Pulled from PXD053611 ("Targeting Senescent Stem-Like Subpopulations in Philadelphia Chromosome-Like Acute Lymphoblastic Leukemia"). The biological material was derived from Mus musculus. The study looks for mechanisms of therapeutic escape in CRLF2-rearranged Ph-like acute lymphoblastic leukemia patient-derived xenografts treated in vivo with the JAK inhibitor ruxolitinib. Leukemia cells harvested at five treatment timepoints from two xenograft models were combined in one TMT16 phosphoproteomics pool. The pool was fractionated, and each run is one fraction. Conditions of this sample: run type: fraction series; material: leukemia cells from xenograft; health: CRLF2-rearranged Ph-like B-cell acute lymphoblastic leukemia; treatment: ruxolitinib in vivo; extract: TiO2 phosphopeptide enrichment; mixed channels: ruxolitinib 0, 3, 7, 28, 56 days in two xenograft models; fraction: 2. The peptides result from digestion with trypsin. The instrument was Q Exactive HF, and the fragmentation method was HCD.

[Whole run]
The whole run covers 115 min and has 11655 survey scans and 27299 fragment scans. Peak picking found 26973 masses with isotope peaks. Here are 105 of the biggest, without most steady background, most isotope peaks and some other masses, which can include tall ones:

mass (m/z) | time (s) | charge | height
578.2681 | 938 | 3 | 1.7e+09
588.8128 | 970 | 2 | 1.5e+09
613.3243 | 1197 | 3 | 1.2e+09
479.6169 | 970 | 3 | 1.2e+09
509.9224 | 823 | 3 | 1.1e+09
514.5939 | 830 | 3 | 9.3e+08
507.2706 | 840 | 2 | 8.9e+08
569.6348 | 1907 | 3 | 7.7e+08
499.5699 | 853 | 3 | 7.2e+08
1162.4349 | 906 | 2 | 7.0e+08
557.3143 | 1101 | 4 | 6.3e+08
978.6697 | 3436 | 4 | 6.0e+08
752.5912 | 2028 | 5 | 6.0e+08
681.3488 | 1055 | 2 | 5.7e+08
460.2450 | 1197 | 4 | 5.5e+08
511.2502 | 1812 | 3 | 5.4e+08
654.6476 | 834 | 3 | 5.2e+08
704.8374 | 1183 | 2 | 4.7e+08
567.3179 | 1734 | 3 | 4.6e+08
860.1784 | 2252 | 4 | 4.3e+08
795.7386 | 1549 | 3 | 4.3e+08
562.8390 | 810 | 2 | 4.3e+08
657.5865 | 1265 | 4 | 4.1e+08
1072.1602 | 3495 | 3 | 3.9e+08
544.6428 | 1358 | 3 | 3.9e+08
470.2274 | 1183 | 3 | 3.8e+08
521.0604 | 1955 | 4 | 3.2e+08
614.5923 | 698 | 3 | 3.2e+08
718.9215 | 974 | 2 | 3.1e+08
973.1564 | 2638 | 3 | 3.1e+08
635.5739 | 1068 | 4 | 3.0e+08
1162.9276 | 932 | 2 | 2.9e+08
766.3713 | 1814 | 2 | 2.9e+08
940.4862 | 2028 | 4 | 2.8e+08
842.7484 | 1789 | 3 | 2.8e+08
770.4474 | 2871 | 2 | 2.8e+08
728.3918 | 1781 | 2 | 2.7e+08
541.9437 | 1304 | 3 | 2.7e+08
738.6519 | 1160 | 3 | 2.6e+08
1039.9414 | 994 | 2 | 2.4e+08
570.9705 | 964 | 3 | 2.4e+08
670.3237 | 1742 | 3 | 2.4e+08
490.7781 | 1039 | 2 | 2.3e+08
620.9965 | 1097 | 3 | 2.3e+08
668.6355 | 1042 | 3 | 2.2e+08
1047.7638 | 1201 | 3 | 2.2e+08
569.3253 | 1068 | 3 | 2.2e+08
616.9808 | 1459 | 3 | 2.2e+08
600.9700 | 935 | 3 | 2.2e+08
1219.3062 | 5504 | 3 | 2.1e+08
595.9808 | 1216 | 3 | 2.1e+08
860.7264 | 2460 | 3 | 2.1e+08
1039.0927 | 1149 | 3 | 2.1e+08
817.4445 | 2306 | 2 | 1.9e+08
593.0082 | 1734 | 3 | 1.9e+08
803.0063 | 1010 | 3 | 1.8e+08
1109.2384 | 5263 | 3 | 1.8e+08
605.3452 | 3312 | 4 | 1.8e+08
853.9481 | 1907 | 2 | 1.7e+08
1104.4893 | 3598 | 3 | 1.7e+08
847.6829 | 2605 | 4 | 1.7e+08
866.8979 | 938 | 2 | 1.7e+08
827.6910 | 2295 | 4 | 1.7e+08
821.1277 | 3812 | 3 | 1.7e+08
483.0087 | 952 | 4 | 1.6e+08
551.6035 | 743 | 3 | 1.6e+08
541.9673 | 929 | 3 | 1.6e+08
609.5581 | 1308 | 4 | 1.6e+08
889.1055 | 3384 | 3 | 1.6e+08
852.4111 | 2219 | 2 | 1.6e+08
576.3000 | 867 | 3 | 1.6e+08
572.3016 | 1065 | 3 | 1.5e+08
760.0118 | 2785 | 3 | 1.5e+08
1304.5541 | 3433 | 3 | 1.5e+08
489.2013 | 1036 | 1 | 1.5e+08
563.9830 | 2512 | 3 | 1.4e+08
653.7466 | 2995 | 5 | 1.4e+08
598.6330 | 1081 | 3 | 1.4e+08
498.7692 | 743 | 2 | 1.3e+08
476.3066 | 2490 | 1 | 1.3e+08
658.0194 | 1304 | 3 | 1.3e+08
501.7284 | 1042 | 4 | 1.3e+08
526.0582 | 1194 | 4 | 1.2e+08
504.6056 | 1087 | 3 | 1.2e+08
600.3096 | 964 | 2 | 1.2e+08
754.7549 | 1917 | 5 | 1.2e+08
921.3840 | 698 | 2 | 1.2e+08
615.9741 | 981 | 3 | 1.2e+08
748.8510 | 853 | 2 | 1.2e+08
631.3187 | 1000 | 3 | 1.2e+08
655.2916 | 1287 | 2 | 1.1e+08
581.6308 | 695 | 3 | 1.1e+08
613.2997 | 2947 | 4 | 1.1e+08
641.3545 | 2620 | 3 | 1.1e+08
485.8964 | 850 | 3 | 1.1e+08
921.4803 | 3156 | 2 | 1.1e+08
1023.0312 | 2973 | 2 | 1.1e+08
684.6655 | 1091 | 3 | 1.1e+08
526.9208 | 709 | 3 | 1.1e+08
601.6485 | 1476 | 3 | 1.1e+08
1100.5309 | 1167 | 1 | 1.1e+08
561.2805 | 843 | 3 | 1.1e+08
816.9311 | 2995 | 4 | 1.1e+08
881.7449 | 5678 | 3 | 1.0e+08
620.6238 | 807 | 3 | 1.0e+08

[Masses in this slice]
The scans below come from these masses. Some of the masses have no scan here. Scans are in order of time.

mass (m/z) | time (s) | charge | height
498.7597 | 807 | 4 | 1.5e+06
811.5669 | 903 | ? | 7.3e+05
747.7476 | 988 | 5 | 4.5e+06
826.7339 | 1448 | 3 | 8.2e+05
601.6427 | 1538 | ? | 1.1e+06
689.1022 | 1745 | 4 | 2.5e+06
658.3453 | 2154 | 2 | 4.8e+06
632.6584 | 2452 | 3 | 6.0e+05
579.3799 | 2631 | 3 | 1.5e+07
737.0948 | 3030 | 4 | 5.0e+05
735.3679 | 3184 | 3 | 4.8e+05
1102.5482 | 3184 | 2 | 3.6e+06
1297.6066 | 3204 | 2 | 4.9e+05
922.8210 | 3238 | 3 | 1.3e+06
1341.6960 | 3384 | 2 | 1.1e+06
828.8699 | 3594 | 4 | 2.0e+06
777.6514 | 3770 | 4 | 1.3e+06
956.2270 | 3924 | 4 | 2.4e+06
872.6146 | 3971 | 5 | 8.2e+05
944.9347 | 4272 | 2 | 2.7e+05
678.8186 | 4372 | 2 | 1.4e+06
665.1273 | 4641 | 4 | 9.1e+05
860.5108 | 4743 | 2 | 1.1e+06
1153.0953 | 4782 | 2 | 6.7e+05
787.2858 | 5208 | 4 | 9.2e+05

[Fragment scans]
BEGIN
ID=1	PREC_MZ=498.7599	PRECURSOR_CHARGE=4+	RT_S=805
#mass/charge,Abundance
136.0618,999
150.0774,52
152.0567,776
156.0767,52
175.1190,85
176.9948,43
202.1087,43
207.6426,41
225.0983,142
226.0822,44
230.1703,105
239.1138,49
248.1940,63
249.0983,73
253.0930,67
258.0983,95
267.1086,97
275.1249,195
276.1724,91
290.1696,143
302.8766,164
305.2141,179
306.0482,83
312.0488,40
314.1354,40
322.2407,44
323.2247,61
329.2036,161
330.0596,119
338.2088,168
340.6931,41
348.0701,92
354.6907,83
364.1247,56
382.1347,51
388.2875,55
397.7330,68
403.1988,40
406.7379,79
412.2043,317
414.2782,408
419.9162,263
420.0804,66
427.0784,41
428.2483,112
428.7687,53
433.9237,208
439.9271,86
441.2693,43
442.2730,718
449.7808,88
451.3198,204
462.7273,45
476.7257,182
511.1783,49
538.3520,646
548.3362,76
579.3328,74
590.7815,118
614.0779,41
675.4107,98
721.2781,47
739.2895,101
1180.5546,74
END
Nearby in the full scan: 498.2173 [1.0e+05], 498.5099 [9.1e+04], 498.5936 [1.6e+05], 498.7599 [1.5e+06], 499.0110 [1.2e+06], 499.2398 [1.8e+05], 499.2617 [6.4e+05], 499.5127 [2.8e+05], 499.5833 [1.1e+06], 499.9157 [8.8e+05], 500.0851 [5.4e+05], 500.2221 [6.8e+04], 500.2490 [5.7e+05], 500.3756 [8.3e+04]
Top hit: [TMTpro]-HHEDEIDHHSK[TMTpro] - firm
Annotation: b2++ (290.17) | cleaved tag (305.21) | y3-H2O++ (329.20) | y3++ (338.21) | b3++ (354.69) | internal-HED-H2O (364.12) | internal-HED (382.13) | y4-H2O++ (397.73) | b4-H2O++ (403.20) | y4++ (406.74) | b4++ (412.20) | a1 (414.28) | b1 (442.27) | y1 (451.32) | b5++ (476.73) | internal-HEDE (511.18) | y2 (538.35) | b2 (579.33) | b7++ (590.78) | y3 (675.41) | b7 (1180.55)

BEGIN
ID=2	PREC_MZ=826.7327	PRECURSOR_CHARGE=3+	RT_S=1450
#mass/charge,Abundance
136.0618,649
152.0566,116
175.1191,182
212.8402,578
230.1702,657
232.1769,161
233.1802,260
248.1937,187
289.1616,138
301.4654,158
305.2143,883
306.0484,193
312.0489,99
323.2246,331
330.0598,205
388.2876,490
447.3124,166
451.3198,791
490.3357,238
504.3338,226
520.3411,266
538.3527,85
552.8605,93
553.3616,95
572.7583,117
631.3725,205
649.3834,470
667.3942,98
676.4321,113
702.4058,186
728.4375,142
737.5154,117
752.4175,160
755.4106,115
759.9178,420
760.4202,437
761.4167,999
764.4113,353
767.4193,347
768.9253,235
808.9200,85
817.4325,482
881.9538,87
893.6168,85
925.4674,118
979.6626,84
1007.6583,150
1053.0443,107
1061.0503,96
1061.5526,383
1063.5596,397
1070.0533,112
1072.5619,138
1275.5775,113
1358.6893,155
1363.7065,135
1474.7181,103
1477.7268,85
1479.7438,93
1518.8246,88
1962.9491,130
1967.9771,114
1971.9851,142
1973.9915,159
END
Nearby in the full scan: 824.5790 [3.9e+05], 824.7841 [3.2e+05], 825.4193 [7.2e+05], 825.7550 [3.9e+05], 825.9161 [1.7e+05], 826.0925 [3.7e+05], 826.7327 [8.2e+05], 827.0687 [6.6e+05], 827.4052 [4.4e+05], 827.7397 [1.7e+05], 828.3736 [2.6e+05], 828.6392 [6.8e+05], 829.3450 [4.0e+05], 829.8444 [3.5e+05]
Top hit: not identified

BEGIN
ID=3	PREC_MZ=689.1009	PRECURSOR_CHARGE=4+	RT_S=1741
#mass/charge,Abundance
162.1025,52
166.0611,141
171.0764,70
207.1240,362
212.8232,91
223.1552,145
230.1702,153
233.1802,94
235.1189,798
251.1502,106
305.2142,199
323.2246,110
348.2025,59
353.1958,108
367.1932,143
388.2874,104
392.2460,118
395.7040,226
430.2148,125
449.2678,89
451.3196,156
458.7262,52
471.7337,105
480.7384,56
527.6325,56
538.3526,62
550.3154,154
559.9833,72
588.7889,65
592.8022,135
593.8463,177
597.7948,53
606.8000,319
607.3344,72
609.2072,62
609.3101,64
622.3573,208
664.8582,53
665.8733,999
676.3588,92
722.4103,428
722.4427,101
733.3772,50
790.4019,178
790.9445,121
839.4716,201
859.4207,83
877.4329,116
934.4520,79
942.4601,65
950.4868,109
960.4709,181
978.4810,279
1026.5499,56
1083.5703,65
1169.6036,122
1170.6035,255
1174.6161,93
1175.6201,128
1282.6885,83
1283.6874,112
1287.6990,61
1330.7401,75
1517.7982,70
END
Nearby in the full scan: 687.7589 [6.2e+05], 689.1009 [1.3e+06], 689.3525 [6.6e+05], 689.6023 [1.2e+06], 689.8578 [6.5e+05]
Top hit: [TMTpro]-SGTGS[Phospho]GGSTPHISGPGPGRPSSK[TMTpro] - firm
Annotation: internal-PH-CO (207.12) | internal-HI-CO (223.16) | internal-PH (235.12) | internal-HI (251.15) | cleaved tag (305.21) | internal-PHI (348.20) | b1 (392.25) | b2 (449.27) | y1 (451.32) | y13+++ (527.63) | y2 (538.35) | b3 (550.32) | y14+++ (559.98) | y9++ (593.85) | b11-H3PO4++ (606.80) | b4 (607.33) | y10++ (622.36) | y11++ (665.87) | b5-H3PO4 (676.36) | y12++ (722.41) | y4 (722.44) | b6-H3PO4 (733.38) | b7-H3PO4 (790.40) | y13++ (790.94) | y14++ (839.47) | b8-H3PO4 (877.43) | b9-H3PO4 (978.48) | y11 (1330.74)

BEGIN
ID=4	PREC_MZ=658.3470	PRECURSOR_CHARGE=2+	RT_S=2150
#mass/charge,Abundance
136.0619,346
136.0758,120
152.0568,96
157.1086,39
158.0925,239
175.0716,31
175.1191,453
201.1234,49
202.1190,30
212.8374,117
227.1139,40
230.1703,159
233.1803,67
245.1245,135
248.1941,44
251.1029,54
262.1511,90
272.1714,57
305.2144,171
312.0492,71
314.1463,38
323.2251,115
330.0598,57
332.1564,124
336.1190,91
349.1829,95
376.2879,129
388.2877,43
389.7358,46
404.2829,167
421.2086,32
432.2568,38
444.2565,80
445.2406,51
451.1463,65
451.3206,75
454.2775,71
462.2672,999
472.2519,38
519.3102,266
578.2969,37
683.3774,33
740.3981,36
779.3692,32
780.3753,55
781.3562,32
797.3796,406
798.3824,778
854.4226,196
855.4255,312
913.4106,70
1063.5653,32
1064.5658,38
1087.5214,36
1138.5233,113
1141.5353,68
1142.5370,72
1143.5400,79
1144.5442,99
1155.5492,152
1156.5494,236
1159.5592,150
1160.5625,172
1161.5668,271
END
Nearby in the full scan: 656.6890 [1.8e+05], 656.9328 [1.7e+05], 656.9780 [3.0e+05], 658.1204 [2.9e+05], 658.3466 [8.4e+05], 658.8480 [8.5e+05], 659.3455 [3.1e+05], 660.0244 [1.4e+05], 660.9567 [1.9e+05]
Top hit: [TMTpro]-VDYGDISSR - firm
Annotation: imm Y (136.08) | y1-H2O (157.11) | y1-NH3 (158.09) | internal-SS (175.07) | y1 (175.12) | internal-IS (201.12) | y2-NH3 (245.12) | y2 (262.15) | cleaved tag (305.21) | y3-NH3 (332.16) | internal-DYG (336.12) | y3 (349.18) | a1 (376.29) | b1 (404.28) | y4-H2O (444.26) | y4-NH3 (445.24) | internal-DYGD (451.15) | y4 (462.27) | b2 (519.31) | y7-H2O (779.37) | y7 (797.38) | b5 (854.42)

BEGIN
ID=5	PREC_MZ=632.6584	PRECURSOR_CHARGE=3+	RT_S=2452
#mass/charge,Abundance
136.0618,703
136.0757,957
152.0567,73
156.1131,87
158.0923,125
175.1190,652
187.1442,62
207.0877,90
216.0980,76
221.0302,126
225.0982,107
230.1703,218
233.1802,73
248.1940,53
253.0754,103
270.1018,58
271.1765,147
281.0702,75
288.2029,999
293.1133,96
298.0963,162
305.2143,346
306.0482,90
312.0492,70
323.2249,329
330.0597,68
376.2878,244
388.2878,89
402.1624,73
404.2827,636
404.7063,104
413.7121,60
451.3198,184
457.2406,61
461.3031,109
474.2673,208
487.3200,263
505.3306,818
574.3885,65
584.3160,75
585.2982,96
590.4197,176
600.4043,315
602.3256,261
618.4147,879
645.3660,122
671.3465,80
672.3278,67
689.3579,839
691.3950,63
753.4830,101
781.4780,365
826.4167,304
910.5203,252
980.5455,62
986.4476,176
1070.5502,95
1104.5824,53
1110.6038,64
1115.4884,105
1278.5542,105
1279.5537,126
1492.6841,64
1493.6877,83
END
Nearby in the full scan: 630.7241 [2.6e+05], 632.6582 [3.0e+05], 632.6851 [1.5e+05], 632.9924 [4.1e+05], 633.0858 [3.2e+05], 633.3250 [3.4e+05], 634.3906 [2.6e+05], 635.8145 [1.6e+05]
Top hit: [TMTpro]-VTLYEC[Carbamidomethyl]HSQGEIR - firm
Annotation: imm Y (136.08) | y1-NH3 (158.09) | y1 (175.12) | internal-HS-H2O (207.09) | internal-SQ (216.10) | internal-HS (225.10) | internal-C[Carbamidomethyl]H-CO (270.10) | y2-NH3 (271.18) | y2 (288.20) | internal-YE (293.11) | internal-C[Carbamidomethyl]H (298.10) | cleaved tag (305.21) | a1 (376.29) | internal-SQGE (402.16) | b1 (404.28) | y7-H2O++ (404.71) | y7++ (413.71) | y4-NH3 (457.24) | y4 (474.27) | b2-H2O (487.32) | b2 (505.33) | y5-H2O (584.32) | y5-NH3 (585.30) | a3 (590.42) | b3-H2O (600.40) | y5 (602.33) | b3 (618.41) | y6-H2O (671.35) | y6-NH3 (672.33) | y6 (689.36) | a4 (753.48) | b4 (781.48) | y7 (826.42) | b5 (910.52) | y8 (986.45) | b6 (1070.55) | y9 (1115.49) | y10 (1278.55) | y10 13C (1279.55) | y12 (1492.68) | y12 13C (1493.69)

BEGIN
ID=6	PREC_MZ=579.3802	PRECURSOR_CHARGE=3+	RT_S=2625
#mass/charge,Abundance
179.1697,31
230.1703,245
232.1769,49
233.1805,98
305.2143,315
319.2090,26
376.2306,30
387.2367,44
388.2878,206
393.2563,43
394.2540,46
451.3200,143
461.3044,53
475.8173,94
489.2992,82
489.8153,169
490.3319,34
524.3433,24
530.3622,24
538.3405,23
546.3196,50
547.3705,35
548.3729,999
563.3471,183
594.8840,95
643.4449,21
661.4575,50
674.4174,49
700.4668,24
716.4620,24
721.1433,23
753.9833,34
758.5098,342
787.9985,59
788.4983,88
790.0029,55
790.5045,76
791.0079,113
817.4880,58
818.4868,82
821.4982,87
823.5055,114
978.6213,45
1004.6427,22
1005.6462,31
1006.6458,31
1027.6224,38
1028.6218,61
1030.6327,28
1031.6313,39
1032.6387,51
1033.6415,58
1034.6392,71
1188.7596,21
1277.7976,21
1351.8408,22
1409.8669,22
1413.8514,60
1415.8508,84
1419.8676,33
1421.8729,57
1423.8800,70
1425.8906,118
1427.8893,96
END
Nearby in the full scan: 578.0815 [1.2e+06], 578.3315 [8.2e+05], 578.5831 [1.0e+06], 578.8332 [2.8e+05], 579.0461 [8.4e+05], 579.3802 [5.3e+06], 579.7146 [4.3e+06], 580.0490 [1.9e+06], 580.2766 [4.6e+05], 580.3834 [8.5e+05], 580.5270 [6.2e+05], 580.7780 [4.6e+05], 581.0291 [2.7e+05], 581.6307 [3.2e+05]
Top hit: [TMTpro]-PSGK[TMTpro]PLPK[TMTpro] - firm
Annotation: cleaved tag (305.21) | y1 (451.32) | a2 (461.30) | b2 (489.30) | b4++ (489.82) | y2-H2O (530.36) | b5++ (538.34) | b3 (546.32) | y2 (548.37) | b6++ (594.88) | y3-H2O (643.44) | y3 (661.46) | internal-SGK[TMTpro]P (674.42) | internal-GK[TMTpro]PL (700.47) | y4 (758.51) | b4 (978.62) | b6 (1188.76)

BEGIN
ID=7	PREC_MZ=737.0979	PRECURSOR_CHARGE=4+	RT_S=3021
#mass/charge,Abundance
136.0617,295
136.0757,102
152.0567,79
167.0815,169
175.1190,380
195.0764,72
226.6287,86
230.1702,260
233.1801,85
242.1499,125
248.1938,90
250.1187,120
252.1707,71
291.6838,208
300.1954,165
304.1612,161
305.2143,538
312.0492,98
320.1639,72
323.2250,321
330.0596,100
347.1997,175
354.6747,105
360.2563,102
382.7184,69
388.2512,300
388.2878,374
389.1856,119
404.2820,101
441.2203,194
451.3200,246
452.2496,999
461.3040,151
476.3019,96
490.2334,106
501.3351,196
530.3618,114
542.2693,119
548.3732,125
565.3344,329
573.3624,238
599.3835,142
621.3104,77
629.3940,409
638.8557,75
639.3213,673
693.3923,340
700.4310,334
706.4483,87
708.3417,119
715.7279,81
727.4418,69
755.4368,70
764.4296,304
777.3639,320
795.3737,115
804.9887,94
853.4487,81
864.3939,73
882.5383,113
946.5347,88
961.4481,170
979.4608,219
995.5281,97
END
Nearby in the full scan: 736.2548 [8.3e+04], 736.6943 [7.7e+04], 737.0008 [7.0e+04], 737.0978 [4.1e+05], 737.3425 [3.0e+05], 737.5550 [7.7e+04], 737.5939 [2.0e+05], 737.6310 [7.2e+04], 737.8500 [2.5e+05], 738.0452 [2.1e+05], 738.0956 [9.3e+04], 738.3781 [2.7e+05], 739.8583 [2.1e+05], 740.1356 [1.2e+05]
Top hit: [TMTpro]-M[Oxidation]LQAIS[Phospho]PK[TMTpro]QS[Phospho]PSSS[Phospho]PTHER - good
Annotation: y1 (175.12) | y2 (304.16) | cleaved tag (305.21) | y5++ (320.16) | y6-H3PO4++ (354.67) | y3 (441.22) | b1 (452.25) | y9-H3PO4++ (490.23) | b2-CH4SO (501.34) | y4 (542.27) | b2 (565.33) | y5-H2O (621.31) | b3-CH4SO (629.39) | y5 (639.32) | b3 (693.39) | b4-CH4SO (700.43) | y6-H3PO4 (708.34) | b4 (764.43) | y7-H3PO4 (795.37) | b6-H3PO4 (946.53) | y9-H3PO4 (979.46)

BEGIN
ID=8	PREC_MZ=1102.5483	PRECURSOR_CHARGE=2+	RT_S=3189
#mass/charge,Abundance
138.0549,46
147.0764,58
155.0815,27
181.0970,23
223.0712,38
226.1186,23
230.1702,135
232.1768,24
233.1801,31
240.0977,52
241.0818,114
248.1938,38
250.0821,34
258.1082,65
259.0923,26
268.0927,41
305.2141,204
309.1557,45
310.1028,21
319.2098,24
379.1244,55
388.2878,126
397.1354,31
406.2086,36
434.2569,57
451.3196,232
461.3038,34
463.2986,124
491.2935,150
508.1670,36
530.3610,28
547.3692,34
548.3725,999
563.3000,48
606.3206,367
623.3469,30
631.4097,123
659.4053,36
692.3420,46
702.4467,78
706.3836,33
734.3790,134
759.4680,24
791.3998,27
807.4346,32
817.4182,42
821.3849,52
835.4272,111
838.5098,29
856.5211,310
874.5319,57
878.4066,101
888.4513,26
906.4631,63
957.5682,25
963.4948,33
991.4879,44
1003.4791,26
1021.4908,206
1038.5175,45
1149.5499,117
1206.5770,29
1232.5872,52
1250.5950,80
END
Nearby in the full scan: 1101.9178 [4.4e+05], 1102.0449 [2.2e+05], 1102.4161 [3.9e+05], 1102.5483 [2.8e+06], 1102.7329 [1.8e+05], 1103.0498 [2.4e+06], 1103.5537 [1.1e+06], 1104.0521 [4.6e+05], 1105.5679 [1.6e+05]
Top hit: [TMTpro]-WDQTADQTPGAT[Phospho]PK[TMTpro] - firm
Annotation: internal-PG (155.08) | internal-PGA (226.12) | cleaved tag (305.21) | y1 (451.32) | a1 (463.30) | b1 (491.29) | y2-H2O (530.36) | y2 (548.37) | b2 (606.32) | y3-H3PO4 (631.41) | y4-H3PO4 (702.45) | a3 (706.38) | b3 (734.38) | y5-H3PO4 (759.47) | a4 (807.43) | b4-H2O (817.42) | b4 (835.43) | y6-H3PO4 (856.52) | b5-H2O (888.45) | b5 (906.46) | y7-H3PO4 (957.57) | b6-H2O (1003.48) | b6 (1021.49) | y7-NH3 (1038.52) | b7 (1149.55) | b8-H2O (1232.59) | b8 (1250.60)

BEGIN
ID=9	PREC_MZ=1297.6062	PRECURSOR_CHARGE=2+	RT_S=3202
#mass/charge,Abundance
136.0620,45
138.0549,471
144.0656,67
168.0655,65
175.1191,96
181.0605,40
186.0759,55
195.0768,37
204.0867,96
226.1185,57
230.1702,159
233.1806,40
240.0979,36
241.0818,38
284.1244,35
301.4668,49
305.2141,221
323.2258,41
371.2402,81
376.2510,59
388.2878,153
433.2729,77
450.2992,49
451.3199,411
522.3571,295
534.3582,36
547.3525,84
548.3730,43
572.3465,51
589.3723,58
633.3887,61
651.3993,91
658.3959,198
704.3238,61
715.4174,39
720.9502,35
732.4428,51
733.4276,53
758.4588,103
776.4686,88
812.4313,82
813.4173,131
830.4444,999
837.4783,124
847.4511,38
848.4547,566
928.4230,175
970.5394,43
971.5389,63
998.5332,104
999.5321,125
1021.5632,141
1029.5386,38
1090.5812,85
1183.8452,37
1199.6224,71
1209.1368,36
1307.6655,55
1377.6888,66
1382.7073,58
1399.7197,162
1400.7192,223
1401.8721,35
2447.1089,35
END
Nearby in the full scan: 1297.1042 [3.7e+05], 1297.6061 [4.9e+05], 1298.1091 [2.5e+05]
Top hit: [TMTpro]-QRS[Phospho]GDPAPPDS[Phospho]PSWEAK[TMTpro] picked at isotope +1 - firm
Annotation: internal-DPA (284.12) | cleaved tag (305.21) | b1 (433.27) | y1 (451.32) | y2 (522.36) | b2-NH3 (572.35) | b2 (589.37) | y3-H2O (633.39) | y3 (651.40) | b3-H3PO4 (658.40) | b4-H3PO4 (715.42) | b5-H3PO4 (830.44) | y4 (837.48) | b5 (928.42) | b7-H3PO4 (998.53) | b7-H3PO4 13C (999.53) | y6 (1021.56) | y7-H3PO4 (1090.58) | b10-H3PO4 (1307.67) | y10-H3PO4 (1399.72) | y10-H3PO4 13C (1400.72)

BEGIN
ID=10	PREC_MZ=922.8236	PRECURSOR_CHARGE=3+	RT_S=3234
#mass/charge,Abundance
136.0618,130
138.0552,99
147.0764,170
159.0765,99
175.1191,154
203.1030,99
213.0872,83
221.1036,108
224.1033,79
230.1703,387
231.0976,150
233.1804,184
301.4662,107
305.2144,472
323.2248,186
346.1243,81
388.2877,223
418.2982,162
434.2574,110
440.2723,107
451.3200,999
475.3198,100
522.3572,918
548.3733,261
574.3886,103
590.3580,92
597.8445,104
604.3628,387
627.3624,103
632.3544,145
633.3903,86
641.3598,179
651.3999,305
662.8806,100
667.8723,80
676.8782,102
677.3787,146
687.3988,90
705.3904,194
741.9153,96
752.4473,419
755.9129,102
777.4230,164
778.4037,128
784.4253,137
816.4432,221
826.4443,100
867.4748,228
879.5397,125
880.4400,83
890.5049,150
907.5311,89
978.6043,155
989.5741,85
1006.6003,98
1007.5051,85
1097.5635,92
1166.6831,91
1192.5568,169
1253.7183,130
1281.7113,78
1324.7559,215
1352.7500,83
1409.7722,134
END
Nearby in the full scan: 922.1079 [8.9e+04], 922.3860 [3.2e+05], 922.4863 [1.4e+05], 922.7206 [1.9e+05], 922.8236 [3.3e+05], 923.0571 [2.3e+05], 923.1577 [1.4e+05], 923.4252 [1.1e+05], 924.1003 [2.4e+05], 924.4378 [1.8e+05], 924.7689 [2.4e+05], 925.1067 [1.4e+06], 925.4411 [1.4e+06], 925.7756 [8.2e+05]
Top hit: [TMTpro]-ERFGIVTSSAGTGTTEDTEAK[TMTpro] picked at isotope +1 - firm
Annotation: internal-SA (159.08) | internal-TT (203.10) | internal-TE-H2O (213.09) | internal-TE (231.10) | cleaved tag (305.21) | internal-TED (346.12) | b1 (434.26) | y1 (451.32) | y2 (522.36) | b2 (590.36) | b8++ (597.84) | b9-H2O++ (632.35) | y3-H2O (633.39) | b9++ (641.36) | y3 (651.40) | b10-H2O++ (667.87) | b10++ (676.88) | b10++ 13C (677.38) | b11++ (705.39) | y4 (752.45) | b12++ (755.91) | b4-NH3 (777.42) | b13++ (784.43) | y5 (867.47) | a5 (879.54) | b5-NH3 (890.50) | b5 (907.53) | a6 (978.60) | b6-NH3 (989.57) | b6 (1006.60) | b17++ (1007.51) | y7 (1097.56) | a9 (1253.72) | b9 (1281.71) | a10 (1324.76) | b10 (1352.75) | b11 (1409.77)

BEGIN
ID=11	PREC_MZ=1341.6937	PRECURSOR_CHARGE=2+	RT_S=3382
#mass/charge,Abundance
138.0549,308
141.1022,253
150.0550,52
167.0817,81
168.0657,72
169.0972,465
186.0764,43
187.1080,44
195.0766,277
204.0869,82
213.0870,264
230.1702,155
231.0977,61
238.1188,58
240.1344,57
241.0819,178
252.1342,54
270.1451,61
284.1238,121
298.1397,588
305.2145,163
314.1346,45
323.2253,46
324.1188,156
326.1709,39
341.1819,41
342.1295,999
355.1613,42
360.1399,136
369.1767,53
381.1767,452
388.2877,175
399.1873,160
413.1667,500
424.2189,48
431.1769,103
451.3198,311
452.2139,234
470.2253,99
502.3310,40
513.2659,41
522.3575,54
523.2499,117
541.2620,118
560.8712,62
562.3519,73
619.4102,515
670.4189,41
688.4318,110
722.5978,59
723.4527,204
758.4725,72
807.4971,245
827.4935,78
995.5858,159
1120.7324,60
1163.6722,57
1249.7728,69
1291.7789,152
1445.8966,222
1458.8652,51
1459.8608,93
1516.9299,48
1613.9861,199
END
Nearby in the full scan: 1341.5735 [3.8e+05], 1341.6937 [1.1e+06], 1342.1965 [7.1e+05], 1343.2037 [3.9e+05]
Top hit: [Acetyl]-SETAPAETAAPAPVEK[TMTpro]S[Phospho]PAK[TMTpro] - firm
Annotation: a2 (231.10) | internal-APA (240.13) | b2-H2O (241.08) | internal-TAP-H2O (252.13) | internal-TAP (270.15) | internal-PAE (298.14) | cleaved tag (305.21) | internal-PVE (326.17) | internal-TAPA (341.18) | b3-H2O (342.13) | b3 (360.14) | internal-APAE (369.18) | internal-ETAP (399.19) | b4-H2O (413.17) | b4 (431.18) | y1 (451.32) | internal-PAETA (470.23) | y2 (522.36) | internal-PAETAA (541.26) | y3 (619.41) | y4-H3PO4 (688.43) | internal-PVEK[TMTpro] (758.47) | y10-H3PO4++ (807.50) | y5-H3PO4 (1120.73) | y18-H3PO4++ (1163.67) | y6-H3PO4 (1249.77) | y8-H3PO4 (1445.90) | y9-H3PO4 (1516.93) | y10-H3PO4 (1613.99)

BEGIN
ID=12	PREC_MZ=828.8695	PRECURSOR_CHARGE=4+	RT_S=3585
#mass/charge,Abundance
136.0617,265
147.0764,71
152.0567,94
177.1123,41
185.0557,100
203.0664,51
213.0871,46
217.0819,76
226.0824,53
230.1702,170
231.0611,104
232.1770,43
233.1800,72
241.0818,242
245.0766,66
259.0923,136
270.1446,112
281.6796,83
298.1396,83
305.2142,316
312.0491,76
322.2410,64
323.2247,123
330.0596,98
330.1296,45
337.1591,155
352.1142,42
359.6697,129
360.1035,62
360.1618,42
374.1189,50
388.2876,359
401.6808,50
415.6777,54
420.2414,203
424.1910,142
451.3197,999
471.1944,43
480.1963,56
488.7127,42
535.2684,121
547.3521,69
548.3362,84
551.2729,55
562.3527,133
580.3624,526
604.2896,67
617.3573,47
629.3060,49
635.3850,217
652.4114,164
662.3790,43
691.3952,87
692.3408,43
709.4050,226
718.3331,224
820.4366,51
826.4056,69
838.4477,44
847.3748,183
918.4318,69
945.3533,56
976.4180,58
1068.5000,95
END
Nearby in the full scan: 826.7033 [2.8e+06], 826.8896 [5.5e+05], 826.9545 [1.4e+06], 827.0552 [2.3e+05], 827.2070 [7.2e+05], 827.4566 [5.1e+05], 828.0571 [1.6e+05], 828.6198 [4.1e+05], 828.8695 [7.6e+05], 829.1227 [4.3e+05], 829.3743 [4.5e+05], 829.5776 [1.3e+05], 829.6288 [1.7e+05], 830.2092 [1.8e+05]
Top hit: [TMTpro]-DDS[Phospho]NEEENK[TMTpro]DS[Phospho]LVDDEEEK[TMTpro] picked at isotope +1 - firm
Annotation: internal-DD-CO (203.07) | internal-DE-CO (217.08) | internal-DD (231.06) | internal-EE-H2O (241.08) | internal-DE (245.08) | internal-EE (259.09) | y2-H2O++ (281.68) | cleaved tag (305.21) | internal-VDD (330.13) | internal-DDE (360.10) | internal-DEE (374.12) | b1 (420.24) | y1 (451.32) | b2 (535.27) | internal-NK[TMTpro] (547.35) | internal-K[TMTpro]D (548.34) | y2-H2O (562.35) | y2 (580.36) | b3-H3PO4 (604.29) | internal-NK[TMTpro]D (662.38) | y3-H2O (691.40) | y3 (709.41) | b4-H3PO4 (718.33) | y4-H2O (820.44) | b9-H3PO4++ (826.41) | y4 (838.45) | b5-H3PO4 (847.37) | b5 (945.35) | b6-H3PO4 (976.42) | y6 (1068.50)

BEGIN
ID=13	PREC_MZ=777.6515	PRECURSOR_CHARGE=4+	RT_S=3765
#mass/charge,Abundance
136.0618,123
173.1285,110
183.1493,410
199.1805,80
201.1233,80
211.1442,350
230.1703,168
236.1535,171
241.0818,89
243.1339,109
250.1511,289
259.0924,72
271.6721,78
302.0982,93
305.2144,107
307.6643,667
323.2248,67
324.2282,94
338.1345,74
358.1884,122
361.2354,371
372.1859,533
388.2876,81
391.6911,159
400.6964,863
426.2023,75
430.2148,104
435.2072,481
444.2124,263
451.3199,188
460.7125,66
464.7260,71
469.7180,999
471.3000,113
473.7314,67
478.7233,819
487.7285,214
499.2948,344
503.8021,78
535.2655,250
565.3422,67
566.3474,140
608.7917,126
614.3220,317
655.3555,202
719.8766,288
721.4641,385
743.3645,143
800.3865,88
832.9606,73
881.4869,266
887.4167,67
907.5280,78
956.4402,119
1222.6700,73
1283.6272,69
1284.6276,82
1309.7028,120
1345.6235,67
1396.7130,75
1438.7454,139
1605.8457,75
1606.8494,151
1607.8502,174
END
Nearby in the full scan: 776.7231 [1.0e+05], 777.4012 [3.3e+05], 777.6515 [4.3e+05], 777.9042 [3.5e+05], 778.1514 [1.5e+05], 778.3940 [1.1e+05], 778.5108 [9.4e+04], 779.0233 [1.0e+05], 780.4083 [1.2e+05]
Top hit: [TMTpro]-GHDEGSSLEEPLIESSEVADNRK[TMTpro] picked at isotope +1 - firm
Annotation: internal-SL-CO (173.13) | internal-PL-CO (183.15) | internal-SL (201.12) | internal-PL (211.14) | internal-EE-H2O (241.08) | internal-LE (243.13) | b2++ (250.15) | internal-EE (259.09) | internal-DEG (302.10) | cleaved tag (305.21) | b3++ (307.66) | internal-PLI (324.23) | y3++ (361.24) | b4++ (372.19) | b5-H2O++ (391.69) | b5++ (400.70) | b6-H2O++ (435.21) | b6++ (444.21) | y1 (451.32) | a2 (471.30) | b7-H2O++ (478.72) | b7++ (487.73) | b2 (499.29) | y6++ (503.80) | b8-H2O++ (535.27) | b9++ (608.79) | b3 (614.32) | y9++ (655.36) | y10++ (719.88) | y3 (721.46) | b4 (743.36) | b5 (800.39) | y12++ (832.96) | y13++ (881.49) | b6 (887.42) | y5 (907.53) | b7-H2O (956.44) | y8 (1222.67) | y9 (1309.70) | b10 (1345.62) | y10 (1438.75)

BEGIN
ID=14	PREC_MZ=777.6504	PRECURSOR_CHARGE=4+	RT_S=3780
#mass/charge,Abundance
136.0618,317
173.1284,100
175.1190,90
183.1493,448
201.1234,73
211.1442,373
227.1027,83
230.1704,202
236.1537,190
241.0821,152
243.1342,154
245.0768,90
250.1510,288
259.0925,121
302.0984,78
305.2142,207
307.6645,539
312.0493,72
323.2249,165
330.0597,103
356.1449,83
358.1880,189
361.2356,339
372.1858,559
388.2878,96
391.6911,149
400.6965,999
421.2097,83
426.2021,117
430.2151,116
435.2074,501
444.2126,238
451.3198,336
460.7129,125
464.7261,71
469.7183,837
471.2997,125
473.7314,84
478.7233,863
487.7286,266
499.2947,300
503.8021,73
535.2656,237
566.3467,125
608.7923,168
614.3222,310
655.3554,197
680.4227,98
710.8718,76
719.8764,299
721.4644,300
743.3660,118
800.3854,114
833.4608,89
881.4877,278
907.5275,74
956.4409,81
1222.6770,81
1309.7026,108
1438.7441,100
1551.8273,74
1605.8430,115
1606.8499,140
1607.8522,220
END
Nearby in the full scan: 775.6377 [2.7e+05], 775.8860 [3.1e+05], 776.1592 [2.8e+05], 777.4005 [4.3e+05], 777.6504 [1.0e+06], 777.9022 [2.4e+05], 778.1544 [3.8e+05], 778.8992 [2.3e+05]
Top hit: [TMTpro]-GHDEGSSLEEPLIESSEVADNRK[TMTpro] picked at isotope +1 - firm
Annotation: internal-SL-CO (173.13) | internal-PL-CO (183.15) | internal-SL (201.12) | internal-PL (211.14) | internal-EP (227.10) | internal-EE-H2O (241.08) | internal-LE (243.13) | internal-DE (245.08) | b2++ (250.15) | internal-EE (259.09) | internal-DEG (302.10) | cleaved tag (305.21) | b3++ (307.66) | internal-EEP (356.14) | y3++ (361.24) | b4++ (372.19) | b5-H2O++ (391.69) | b5++ (400.70) | b6-H2O++ (435.21) | b6++ (444.21) | y1 (451.32) | a2 (471.30) | b7-H2O++ (478.72) | b7++ (487.73) | b2 (499.29) | y6++ (503.80) | b8-H2O++ (535.27) | b9++ (608.79) | b3 (614.32) | y9++ (655.36) | y10-H2O++ (710.87) | y10++ (719.88) | y3 (721.46) | b4 (743.37) | b5 (800.39) | y13++ (881.49) | y5 (907.53) | b7-H2O (956.44) | y8 (1222.68) | y9 (1309.70) | y10 (1438.74) | y11 (1551.83)

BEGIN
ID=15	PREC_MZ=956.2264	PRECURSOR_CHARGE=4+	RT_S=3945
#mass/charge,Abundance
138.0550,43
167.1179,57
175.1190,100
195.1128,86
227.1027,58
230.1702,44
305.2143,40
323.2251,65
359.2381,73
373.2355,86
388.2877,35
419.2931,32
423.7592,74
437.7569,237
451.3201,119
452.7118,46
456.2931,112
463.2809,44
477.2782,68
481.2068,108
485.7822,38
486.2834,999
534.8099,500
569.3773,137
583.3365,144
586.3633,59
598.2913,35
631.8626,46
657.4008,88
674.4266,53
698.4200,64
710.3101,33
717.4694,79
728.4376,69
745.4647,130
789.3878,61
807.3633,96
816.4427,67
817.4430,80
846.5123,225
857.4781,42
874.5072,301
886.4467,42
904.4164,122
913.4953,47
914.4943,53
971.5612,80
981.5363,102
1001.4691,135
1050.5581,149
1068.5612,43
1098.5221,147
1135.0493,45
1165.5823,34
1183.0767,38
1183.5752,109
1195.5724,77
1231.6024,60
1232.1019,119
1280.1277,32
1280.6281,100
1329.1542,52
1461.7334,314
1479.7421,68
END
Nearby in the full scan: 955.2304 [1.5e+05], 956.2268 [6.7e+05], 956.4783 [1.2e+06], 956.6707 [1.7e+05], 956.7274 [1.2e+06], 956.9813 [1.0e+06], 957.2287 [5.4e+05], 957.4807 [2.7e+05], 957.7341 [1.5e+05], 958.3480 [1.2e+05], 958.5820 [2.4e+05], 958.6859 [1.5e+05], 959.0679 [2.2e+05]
Top hit: [TMTpro]-RAAAAEPPPPPPPPPREDDPAQDS[Phospho]GPEELPLAR - firm
Annotation: internal-PP-CO (167.12) | y1 (175.12) | internal-PP (195.11) | internal-EP (227.10) | cleaved tag (305.21) | y3 (359.24) | b5++ (373.24) | b6++ (437.76) | y4 (456.29) | b7-H2O++ (477.28) | b7++ (486.28) | b8++ (534.81) | y5 (569.38) | b9++ (583.34) | b3-NH3 (586.36) | b10++ (631.86) | b4-NH3 (657.40) | b4 (674.43) | y6 (698.42) | internal-PPREDD (710.31) | a5 (717.47) | b5-NH3 (728.44) | b5 (745.46) | a6 (846.51) | b6-NH3 (857.48) | b6 (874.51) | b7 (971.56) | y9 (981.54) | y10-H3PO4 (1050.56) | y11-H3PO4 (1165.58) | y22-H3PO4++ (1183.08) | y23-H3PO4++ (1231.60) | y23-H3PO4++ 13C (1232.10) | y24-H3PO4++ (1280.13) | y14-H3PO4 (1461.73)

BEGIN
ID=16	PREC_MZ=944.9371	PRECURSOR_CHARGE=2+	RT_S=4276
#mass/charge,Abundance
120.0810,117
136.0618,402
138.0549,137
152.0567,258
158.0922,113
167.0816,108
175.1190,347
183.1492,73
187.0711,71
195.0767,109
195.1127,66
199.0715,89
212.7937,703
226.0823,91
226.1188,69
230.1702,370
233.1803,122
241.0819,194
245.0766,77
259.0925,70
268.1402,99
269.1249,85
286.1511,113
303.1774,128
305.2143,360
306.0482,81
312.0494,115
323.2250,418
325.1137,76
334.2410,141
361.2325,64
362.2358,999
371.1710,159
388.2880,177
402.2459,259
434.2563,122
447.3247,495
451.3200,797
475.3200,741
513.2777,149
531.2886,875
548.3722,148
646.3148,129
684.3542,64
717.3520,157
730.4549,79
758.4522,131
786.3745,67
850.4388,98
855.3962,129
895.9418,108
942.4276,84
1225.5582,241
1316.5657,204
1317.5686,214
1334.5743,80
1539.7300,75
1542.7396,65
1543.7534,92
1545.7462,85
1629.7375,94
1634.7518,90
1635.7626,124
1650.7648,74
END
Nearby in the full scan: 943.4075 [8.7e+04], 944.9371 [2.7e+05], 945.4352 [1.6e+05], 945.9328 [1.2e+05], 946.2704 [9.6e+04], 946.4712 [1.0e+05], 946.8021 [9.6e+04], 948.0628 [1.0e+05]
Top hit: [TMTpro]-GLPWSC[Carbamidomethyl]S[Phospho]ADEVQR - fair or [TMTpro]-GLPWS[Phospho]C[Carbamidomethyl]SADEVQR - speculative
Annotation (best match): y1-NH3 (158.09) | y1 (175.12) | internal-AD (187.07) | internal-DE (245.08) | y2-NH3 (286.15) | y2 (303.18) | cleaved tag (305.21) | a1 (334.24) | b1 (362.24) | internal-PWS (371.17) | y3 (402.25) | a2 (447.32) | b2 (475.32) | y4-H2O (513.28) | y4 (531.29) | y5 (646.31) | y6 (717.35) | a4 (730.45) | b4 (758.45) | y7-H3PO4 (786.37) | parent-H3PO4++ (895.94) | y11-H3PO4 (1316.57) | y11-H3PO4 13C (1317.57)

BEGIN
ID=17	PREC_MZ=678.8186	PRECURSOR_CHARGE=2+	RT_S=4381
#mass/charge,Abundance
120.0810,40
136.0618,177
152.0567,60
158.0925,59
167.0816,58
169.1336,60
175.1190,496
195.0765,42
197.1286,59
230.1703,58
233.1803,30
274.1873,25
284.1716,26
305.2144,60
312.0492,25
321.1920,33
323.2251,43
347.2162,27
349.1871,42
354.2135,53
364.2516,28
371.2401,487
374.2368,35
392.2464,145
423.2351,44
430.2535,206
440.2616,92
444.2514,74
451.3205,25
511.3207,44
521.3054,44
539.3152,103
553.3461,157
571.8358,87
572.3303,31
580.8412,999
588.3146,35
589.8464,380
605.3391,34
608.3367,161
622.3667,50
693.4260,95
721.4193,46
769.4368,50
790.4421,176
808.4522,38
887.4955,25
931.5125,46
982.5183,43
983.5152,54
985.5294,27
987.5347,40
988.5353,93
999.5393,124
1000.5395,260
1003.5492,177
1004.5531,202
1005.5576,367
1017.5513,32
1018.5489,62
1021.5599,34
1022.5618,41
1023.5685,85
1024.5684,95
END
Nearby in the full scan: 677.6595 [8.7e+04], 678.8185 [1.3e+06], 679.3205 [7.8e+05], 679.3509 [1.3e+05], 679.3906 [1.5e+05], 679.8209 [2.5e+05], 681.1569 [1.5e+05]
Top hit: [TMTpro]-SFS[Phospho]IS[Phospho]PVR - firm
Annotation: imm F (120.08) | y1-NH3 (158.09) | y1 (175.12) | y2 (274.19) | cleaved tag (305.21) | y3-NH3 (354.21) | a1 (364.25) | y3 (371.24) | b1 (392.25) | y4-H3PO4 (440.26) | a2 (511.32) | b2-H2O (521.31) | b2 (539.32) | y5-H3PO4 (553.35) | b3-H3PO4 (608.34) | b4-H3PO4 (721.42)

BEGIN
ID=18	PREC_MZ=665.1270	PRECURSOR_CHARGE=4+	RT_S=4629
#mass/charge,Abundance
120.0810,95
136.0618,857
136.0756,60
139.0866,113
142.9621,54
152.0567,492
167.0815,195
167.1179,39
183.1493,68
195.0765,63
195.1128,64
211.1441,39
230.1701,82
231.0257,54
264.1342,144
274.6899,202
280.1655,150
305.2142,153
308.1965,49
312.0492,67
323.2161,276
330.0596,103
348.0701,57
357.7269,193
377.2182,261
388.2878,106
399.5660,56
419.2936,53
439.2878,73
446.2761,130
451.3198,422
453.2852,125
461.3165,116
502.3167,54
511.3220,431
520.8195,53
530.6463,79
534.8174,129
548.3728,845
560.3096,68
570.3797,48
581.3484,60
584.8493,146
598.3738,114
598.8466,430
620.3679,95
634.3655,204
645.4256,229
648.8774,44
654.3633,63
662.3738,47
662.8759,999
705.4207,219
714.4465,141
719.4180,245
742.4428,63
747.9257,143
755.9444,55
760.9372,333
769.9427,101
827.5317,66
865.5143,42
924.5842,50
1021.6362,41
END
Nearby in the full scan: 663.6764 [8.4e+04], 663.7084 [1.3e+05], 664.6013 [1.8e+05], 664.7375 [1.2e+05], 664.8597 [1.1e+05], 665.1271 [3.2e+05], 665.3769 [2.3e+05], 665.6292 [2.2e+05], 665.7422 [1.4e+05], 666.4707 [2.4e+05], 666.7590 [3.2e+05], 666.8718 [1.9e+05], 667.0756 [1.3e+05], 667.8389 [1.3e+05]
Top hit: [TMTpro]-RHPPLYQAGLTPPLS[Phospho]PPK[TMTpro] - firm
Annotation: imm Y (136.08) | internal-PP-CO (167.12) | internal-PL-CO (183.15) | internal-PP (195.11) | internal-PL (211.14) | y2++ (274.69) | cleaved tag (305.21) | internal-PPL (308.20) | y3++ (323.22) | y4-H3PO4++ (357.73) | b7+++ (399.57) | y1 (451.32) | b5++ (453.29) | b1 (461.32) | y7-H3PO4++ (511.32) | b6++ (534.82) | y2 (548.37) | y7++ (560.31) | a2 (570.38) | b2-NH3 (581.35) | b2 (598.37) | b7++ (598.85) | b8++ (634.37) | y3 (645.43) | b9-NH3++ (654.36) | b9++ (662.88) | y4-H3PO4 (714.45) | b10++ (719.42) | b11-H2O++ (760.94) | b11++ (769.94) | y5-H3PO4 (827.53) | y6-H3PO4 (924.58) | y7-H3PO4 (1021.64)

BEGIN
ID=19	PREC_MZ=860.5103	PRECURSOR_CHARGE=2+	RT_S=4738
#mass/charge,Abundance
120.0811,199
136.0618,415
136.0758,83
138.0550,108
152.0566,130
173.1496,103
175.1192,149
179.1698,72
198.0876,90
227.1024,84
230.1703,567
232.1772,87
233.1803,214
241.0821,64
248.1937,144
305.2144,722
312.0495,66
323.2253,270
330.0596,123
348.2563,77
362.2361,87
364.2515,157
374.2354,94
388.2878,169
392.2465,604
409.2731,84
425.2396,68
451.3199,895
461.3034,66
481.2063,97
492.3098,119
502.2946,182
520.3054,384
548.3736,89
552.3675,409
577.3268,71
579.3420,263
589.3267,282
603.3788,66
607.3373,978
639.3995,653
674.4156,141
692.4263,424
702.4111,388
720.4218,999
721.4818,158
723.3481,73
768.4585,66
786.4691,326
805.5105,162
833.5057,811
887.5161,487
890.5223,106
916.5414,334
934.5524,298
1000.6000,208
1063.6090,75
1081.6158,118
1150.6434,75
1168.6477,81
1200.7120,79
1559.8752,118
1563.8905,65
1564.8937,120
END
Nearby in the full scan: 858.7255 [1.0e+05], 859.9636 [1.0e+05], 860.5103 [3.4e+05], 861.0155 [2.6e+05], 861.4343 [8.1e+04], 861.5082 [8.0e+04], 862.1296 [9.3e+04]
Top hit: [TMTpro]-SQSLLTFSTK[TMTpro] - firm
Annotation: imm F (120.08) | cleaved tag (305.21) | a1 (364.25) | b1 (392.25) | y1 (451.32) | a2 (492.31) | b2-H2O (502.29) | b2 (520.31) | y2 (552.37) | a3 (579.34) | b3-H2O (589.33) | b3 (607.34) | y3 (639.40) | a4 (692.43) | b4-H2O (702.41) | b4 (720.42) | y4-H2O (768.46) | y4 (786.47) | a5 (805.51) | b5 (833.51) | y5 (887.52) | b6-H2O (916.54) | b6 (934.55) | y6 (1000.60) | b7-H2O (1063.61) | b7 (1081.62) | b8-H2O (1150.64) | b8 (1168.65) | y8 (1200.71)

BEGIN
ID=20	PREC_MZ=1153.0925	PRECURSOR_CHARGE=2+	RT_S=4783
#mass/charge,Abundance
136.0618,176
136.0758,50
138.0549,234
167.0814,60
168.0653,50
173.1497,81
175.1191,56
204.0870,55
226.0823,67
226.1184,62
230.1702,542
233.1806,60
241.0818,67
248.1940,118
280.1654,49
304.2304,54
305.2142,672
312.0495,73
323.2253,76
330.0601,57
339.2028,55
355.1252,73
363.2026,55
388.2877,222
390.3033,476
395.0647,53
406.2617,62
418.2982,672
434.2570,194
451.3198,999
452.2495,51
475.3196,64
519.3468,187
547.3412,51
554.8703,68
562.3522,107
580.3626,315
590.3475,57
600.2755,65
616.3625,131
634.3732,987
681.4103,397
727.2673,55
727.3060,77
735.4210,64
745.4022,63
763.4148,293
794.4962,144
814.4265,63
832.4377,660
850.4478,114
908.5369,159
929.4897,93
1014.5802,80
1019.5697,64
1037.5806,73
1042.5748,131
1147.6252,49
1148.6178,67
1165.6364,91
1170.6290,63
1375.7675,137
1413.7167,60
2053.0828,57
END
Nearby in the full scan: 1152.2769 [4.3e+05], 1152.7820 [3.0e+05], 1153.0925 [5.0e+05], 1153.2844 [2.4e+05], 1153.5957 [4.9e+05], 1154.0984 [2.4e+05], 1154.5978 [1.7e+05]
Top hit: [TMTpro]-LTDES[Phospho]PIQENLTEK[TMTpro] - firm
Annotation: cleaved tag (305.21) | internal-PIQ (339.20) | a1 (390.30) | b1 (418.30) | y1 (451.32) | b2 (519.35) | y2-H2O (562.35) | y2 (580.36) | b3-H2O (616.36) | b3 (634.37) | y3 (681.41) | a4 (735.42) | b4-H2O (745.40) | b4 (763.41) | y4 (794.50) | b5-H3PO4 (832.44) | y5 (908.54) | b6-H3PO4 (929.49) | y6-H2O (1019.57) | y6 (1037.58) | b7-H3PO4 (1042.57) | y7-H2O (1147.63) | y7-NH3 (1148.62) | y7 (1165.64) | b8-H3PO4 (1170.63) | y9 (1375.77) | b10-H3PO4 (1413.72)

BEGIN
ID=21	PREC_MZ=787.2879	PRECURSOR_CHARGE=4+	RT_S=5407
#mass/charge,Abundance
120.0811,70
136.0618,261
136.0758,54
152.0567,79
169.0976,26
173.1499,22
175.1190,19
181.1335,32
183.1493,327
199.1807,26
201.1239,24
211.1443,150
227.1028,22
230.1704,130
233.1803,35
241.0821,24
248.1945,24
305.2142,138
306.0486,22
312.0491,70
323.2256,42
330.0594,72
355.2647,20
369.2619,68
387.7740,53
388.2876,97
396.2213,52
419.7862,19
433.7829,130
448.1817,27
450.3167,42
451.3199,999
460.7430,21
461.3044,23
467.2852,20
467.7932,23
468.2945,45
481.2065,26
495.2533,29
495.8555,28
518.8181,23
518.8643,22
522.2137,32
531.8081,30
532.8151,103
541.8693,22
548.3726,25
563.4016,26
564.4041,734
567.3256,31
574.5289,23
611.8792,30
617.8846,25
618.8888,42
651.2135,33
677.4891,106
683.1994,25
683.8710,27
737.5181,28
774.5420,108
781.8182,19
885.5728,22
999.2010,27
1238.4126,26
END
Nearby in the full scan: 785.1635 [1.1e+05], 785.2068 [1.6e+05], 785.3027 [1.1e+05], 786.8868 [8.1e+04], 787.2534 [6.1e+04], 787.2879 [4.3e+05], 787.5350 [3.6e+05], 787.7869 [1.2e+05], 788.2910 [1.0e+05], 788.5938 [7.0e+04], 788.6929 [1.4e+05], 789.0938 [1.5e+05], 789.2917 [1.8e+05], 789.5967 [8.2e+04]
Top hit: not identified

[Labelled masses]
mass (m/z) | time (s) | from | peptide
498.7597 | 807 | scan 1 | [TMTpro]-HHEDEIDHHSK[TMTpro]
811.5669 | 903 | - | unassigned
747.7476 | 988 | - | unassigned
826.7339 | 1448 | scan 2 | unassigned
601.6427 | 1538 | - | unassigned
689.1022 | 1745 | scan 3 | [TMTpro]-SGTGS[Phospho]GGSTPHISGPGPGRPSSK[TMTpro]
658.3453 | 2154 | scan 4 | [TMTpro]-VDYGDISSR
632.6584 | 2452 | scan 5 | [TMTpro]-VTLYEC[Carbamidomethyl]HSQGEIR
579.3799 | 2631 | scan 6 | [TMTpro]-PSGK[TMTpro]PLPK[TMTpro]
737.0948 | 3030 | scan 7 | [TMTpro]-M[Oxidation]LQAIS[Phospho]PK[TMTpro]QS[Phospho]PSSS[Phospho]PTHER
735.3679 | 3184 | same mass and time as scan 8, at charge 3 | [TMTpro]-WDQTADQTPGAT[Phospho]PK[TMTpro]
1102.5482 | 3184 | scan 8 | [TMTpro]-WDQTADQTPGAT[Phospho]PK[TMTpro]
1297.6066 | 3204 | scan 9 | [TMTpro]-QRS[Phospho]GDPAPPDS[Phospho]PSWEAK[TMTpro] picked at isotope +1
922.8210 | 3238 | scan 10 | [TMTpro]-ERFGIVTSSAGTGTTEDTEAK[TMTpro] picked at isotope +1
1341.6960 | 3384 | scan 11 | [Acetyl]-SETAPAETAAPAPVEK[TMTpro]S[Phospho]PAK[TMTpro]
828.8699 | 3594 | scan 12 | [TMTpro]-DDS[Phospho]NEEENK[TMTpro]DS[Phospho]LVDDEEEK[TMTpro] picked at isotope +1
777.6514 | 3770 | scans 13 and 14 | [TMTpro]-GHDEGSSLEEPLIESSEVADNRK[TMTpro] picked at isotope +1
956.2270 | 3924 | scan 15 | [TMTpro]-RAAAAEPPPPPPPPPREDDPAQDS[Phospho]GPEELPLAR
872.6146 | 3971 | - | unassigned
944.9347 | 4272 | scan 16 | [TMTpro]-GLPWSC[Carbamidomethyl]S[Phospho]ADEVQR (site uncertain)
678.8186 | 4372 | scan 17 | [TMTpro]-SFS[Phospho]IS[Phospho]PVR
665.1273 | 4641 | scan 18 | [TMTpro]-RHPPLYQAGLTPPLS[Phospho]PPK[TMTpro]
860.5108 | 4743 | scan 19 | [TMTpro]-SQSLLTFSTK[TMTpro]
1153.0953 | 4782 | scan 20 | [TMTpro]-LTDES[Phospho]PIQENLTEK[TMTpro]
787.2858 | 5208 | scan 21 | unassigned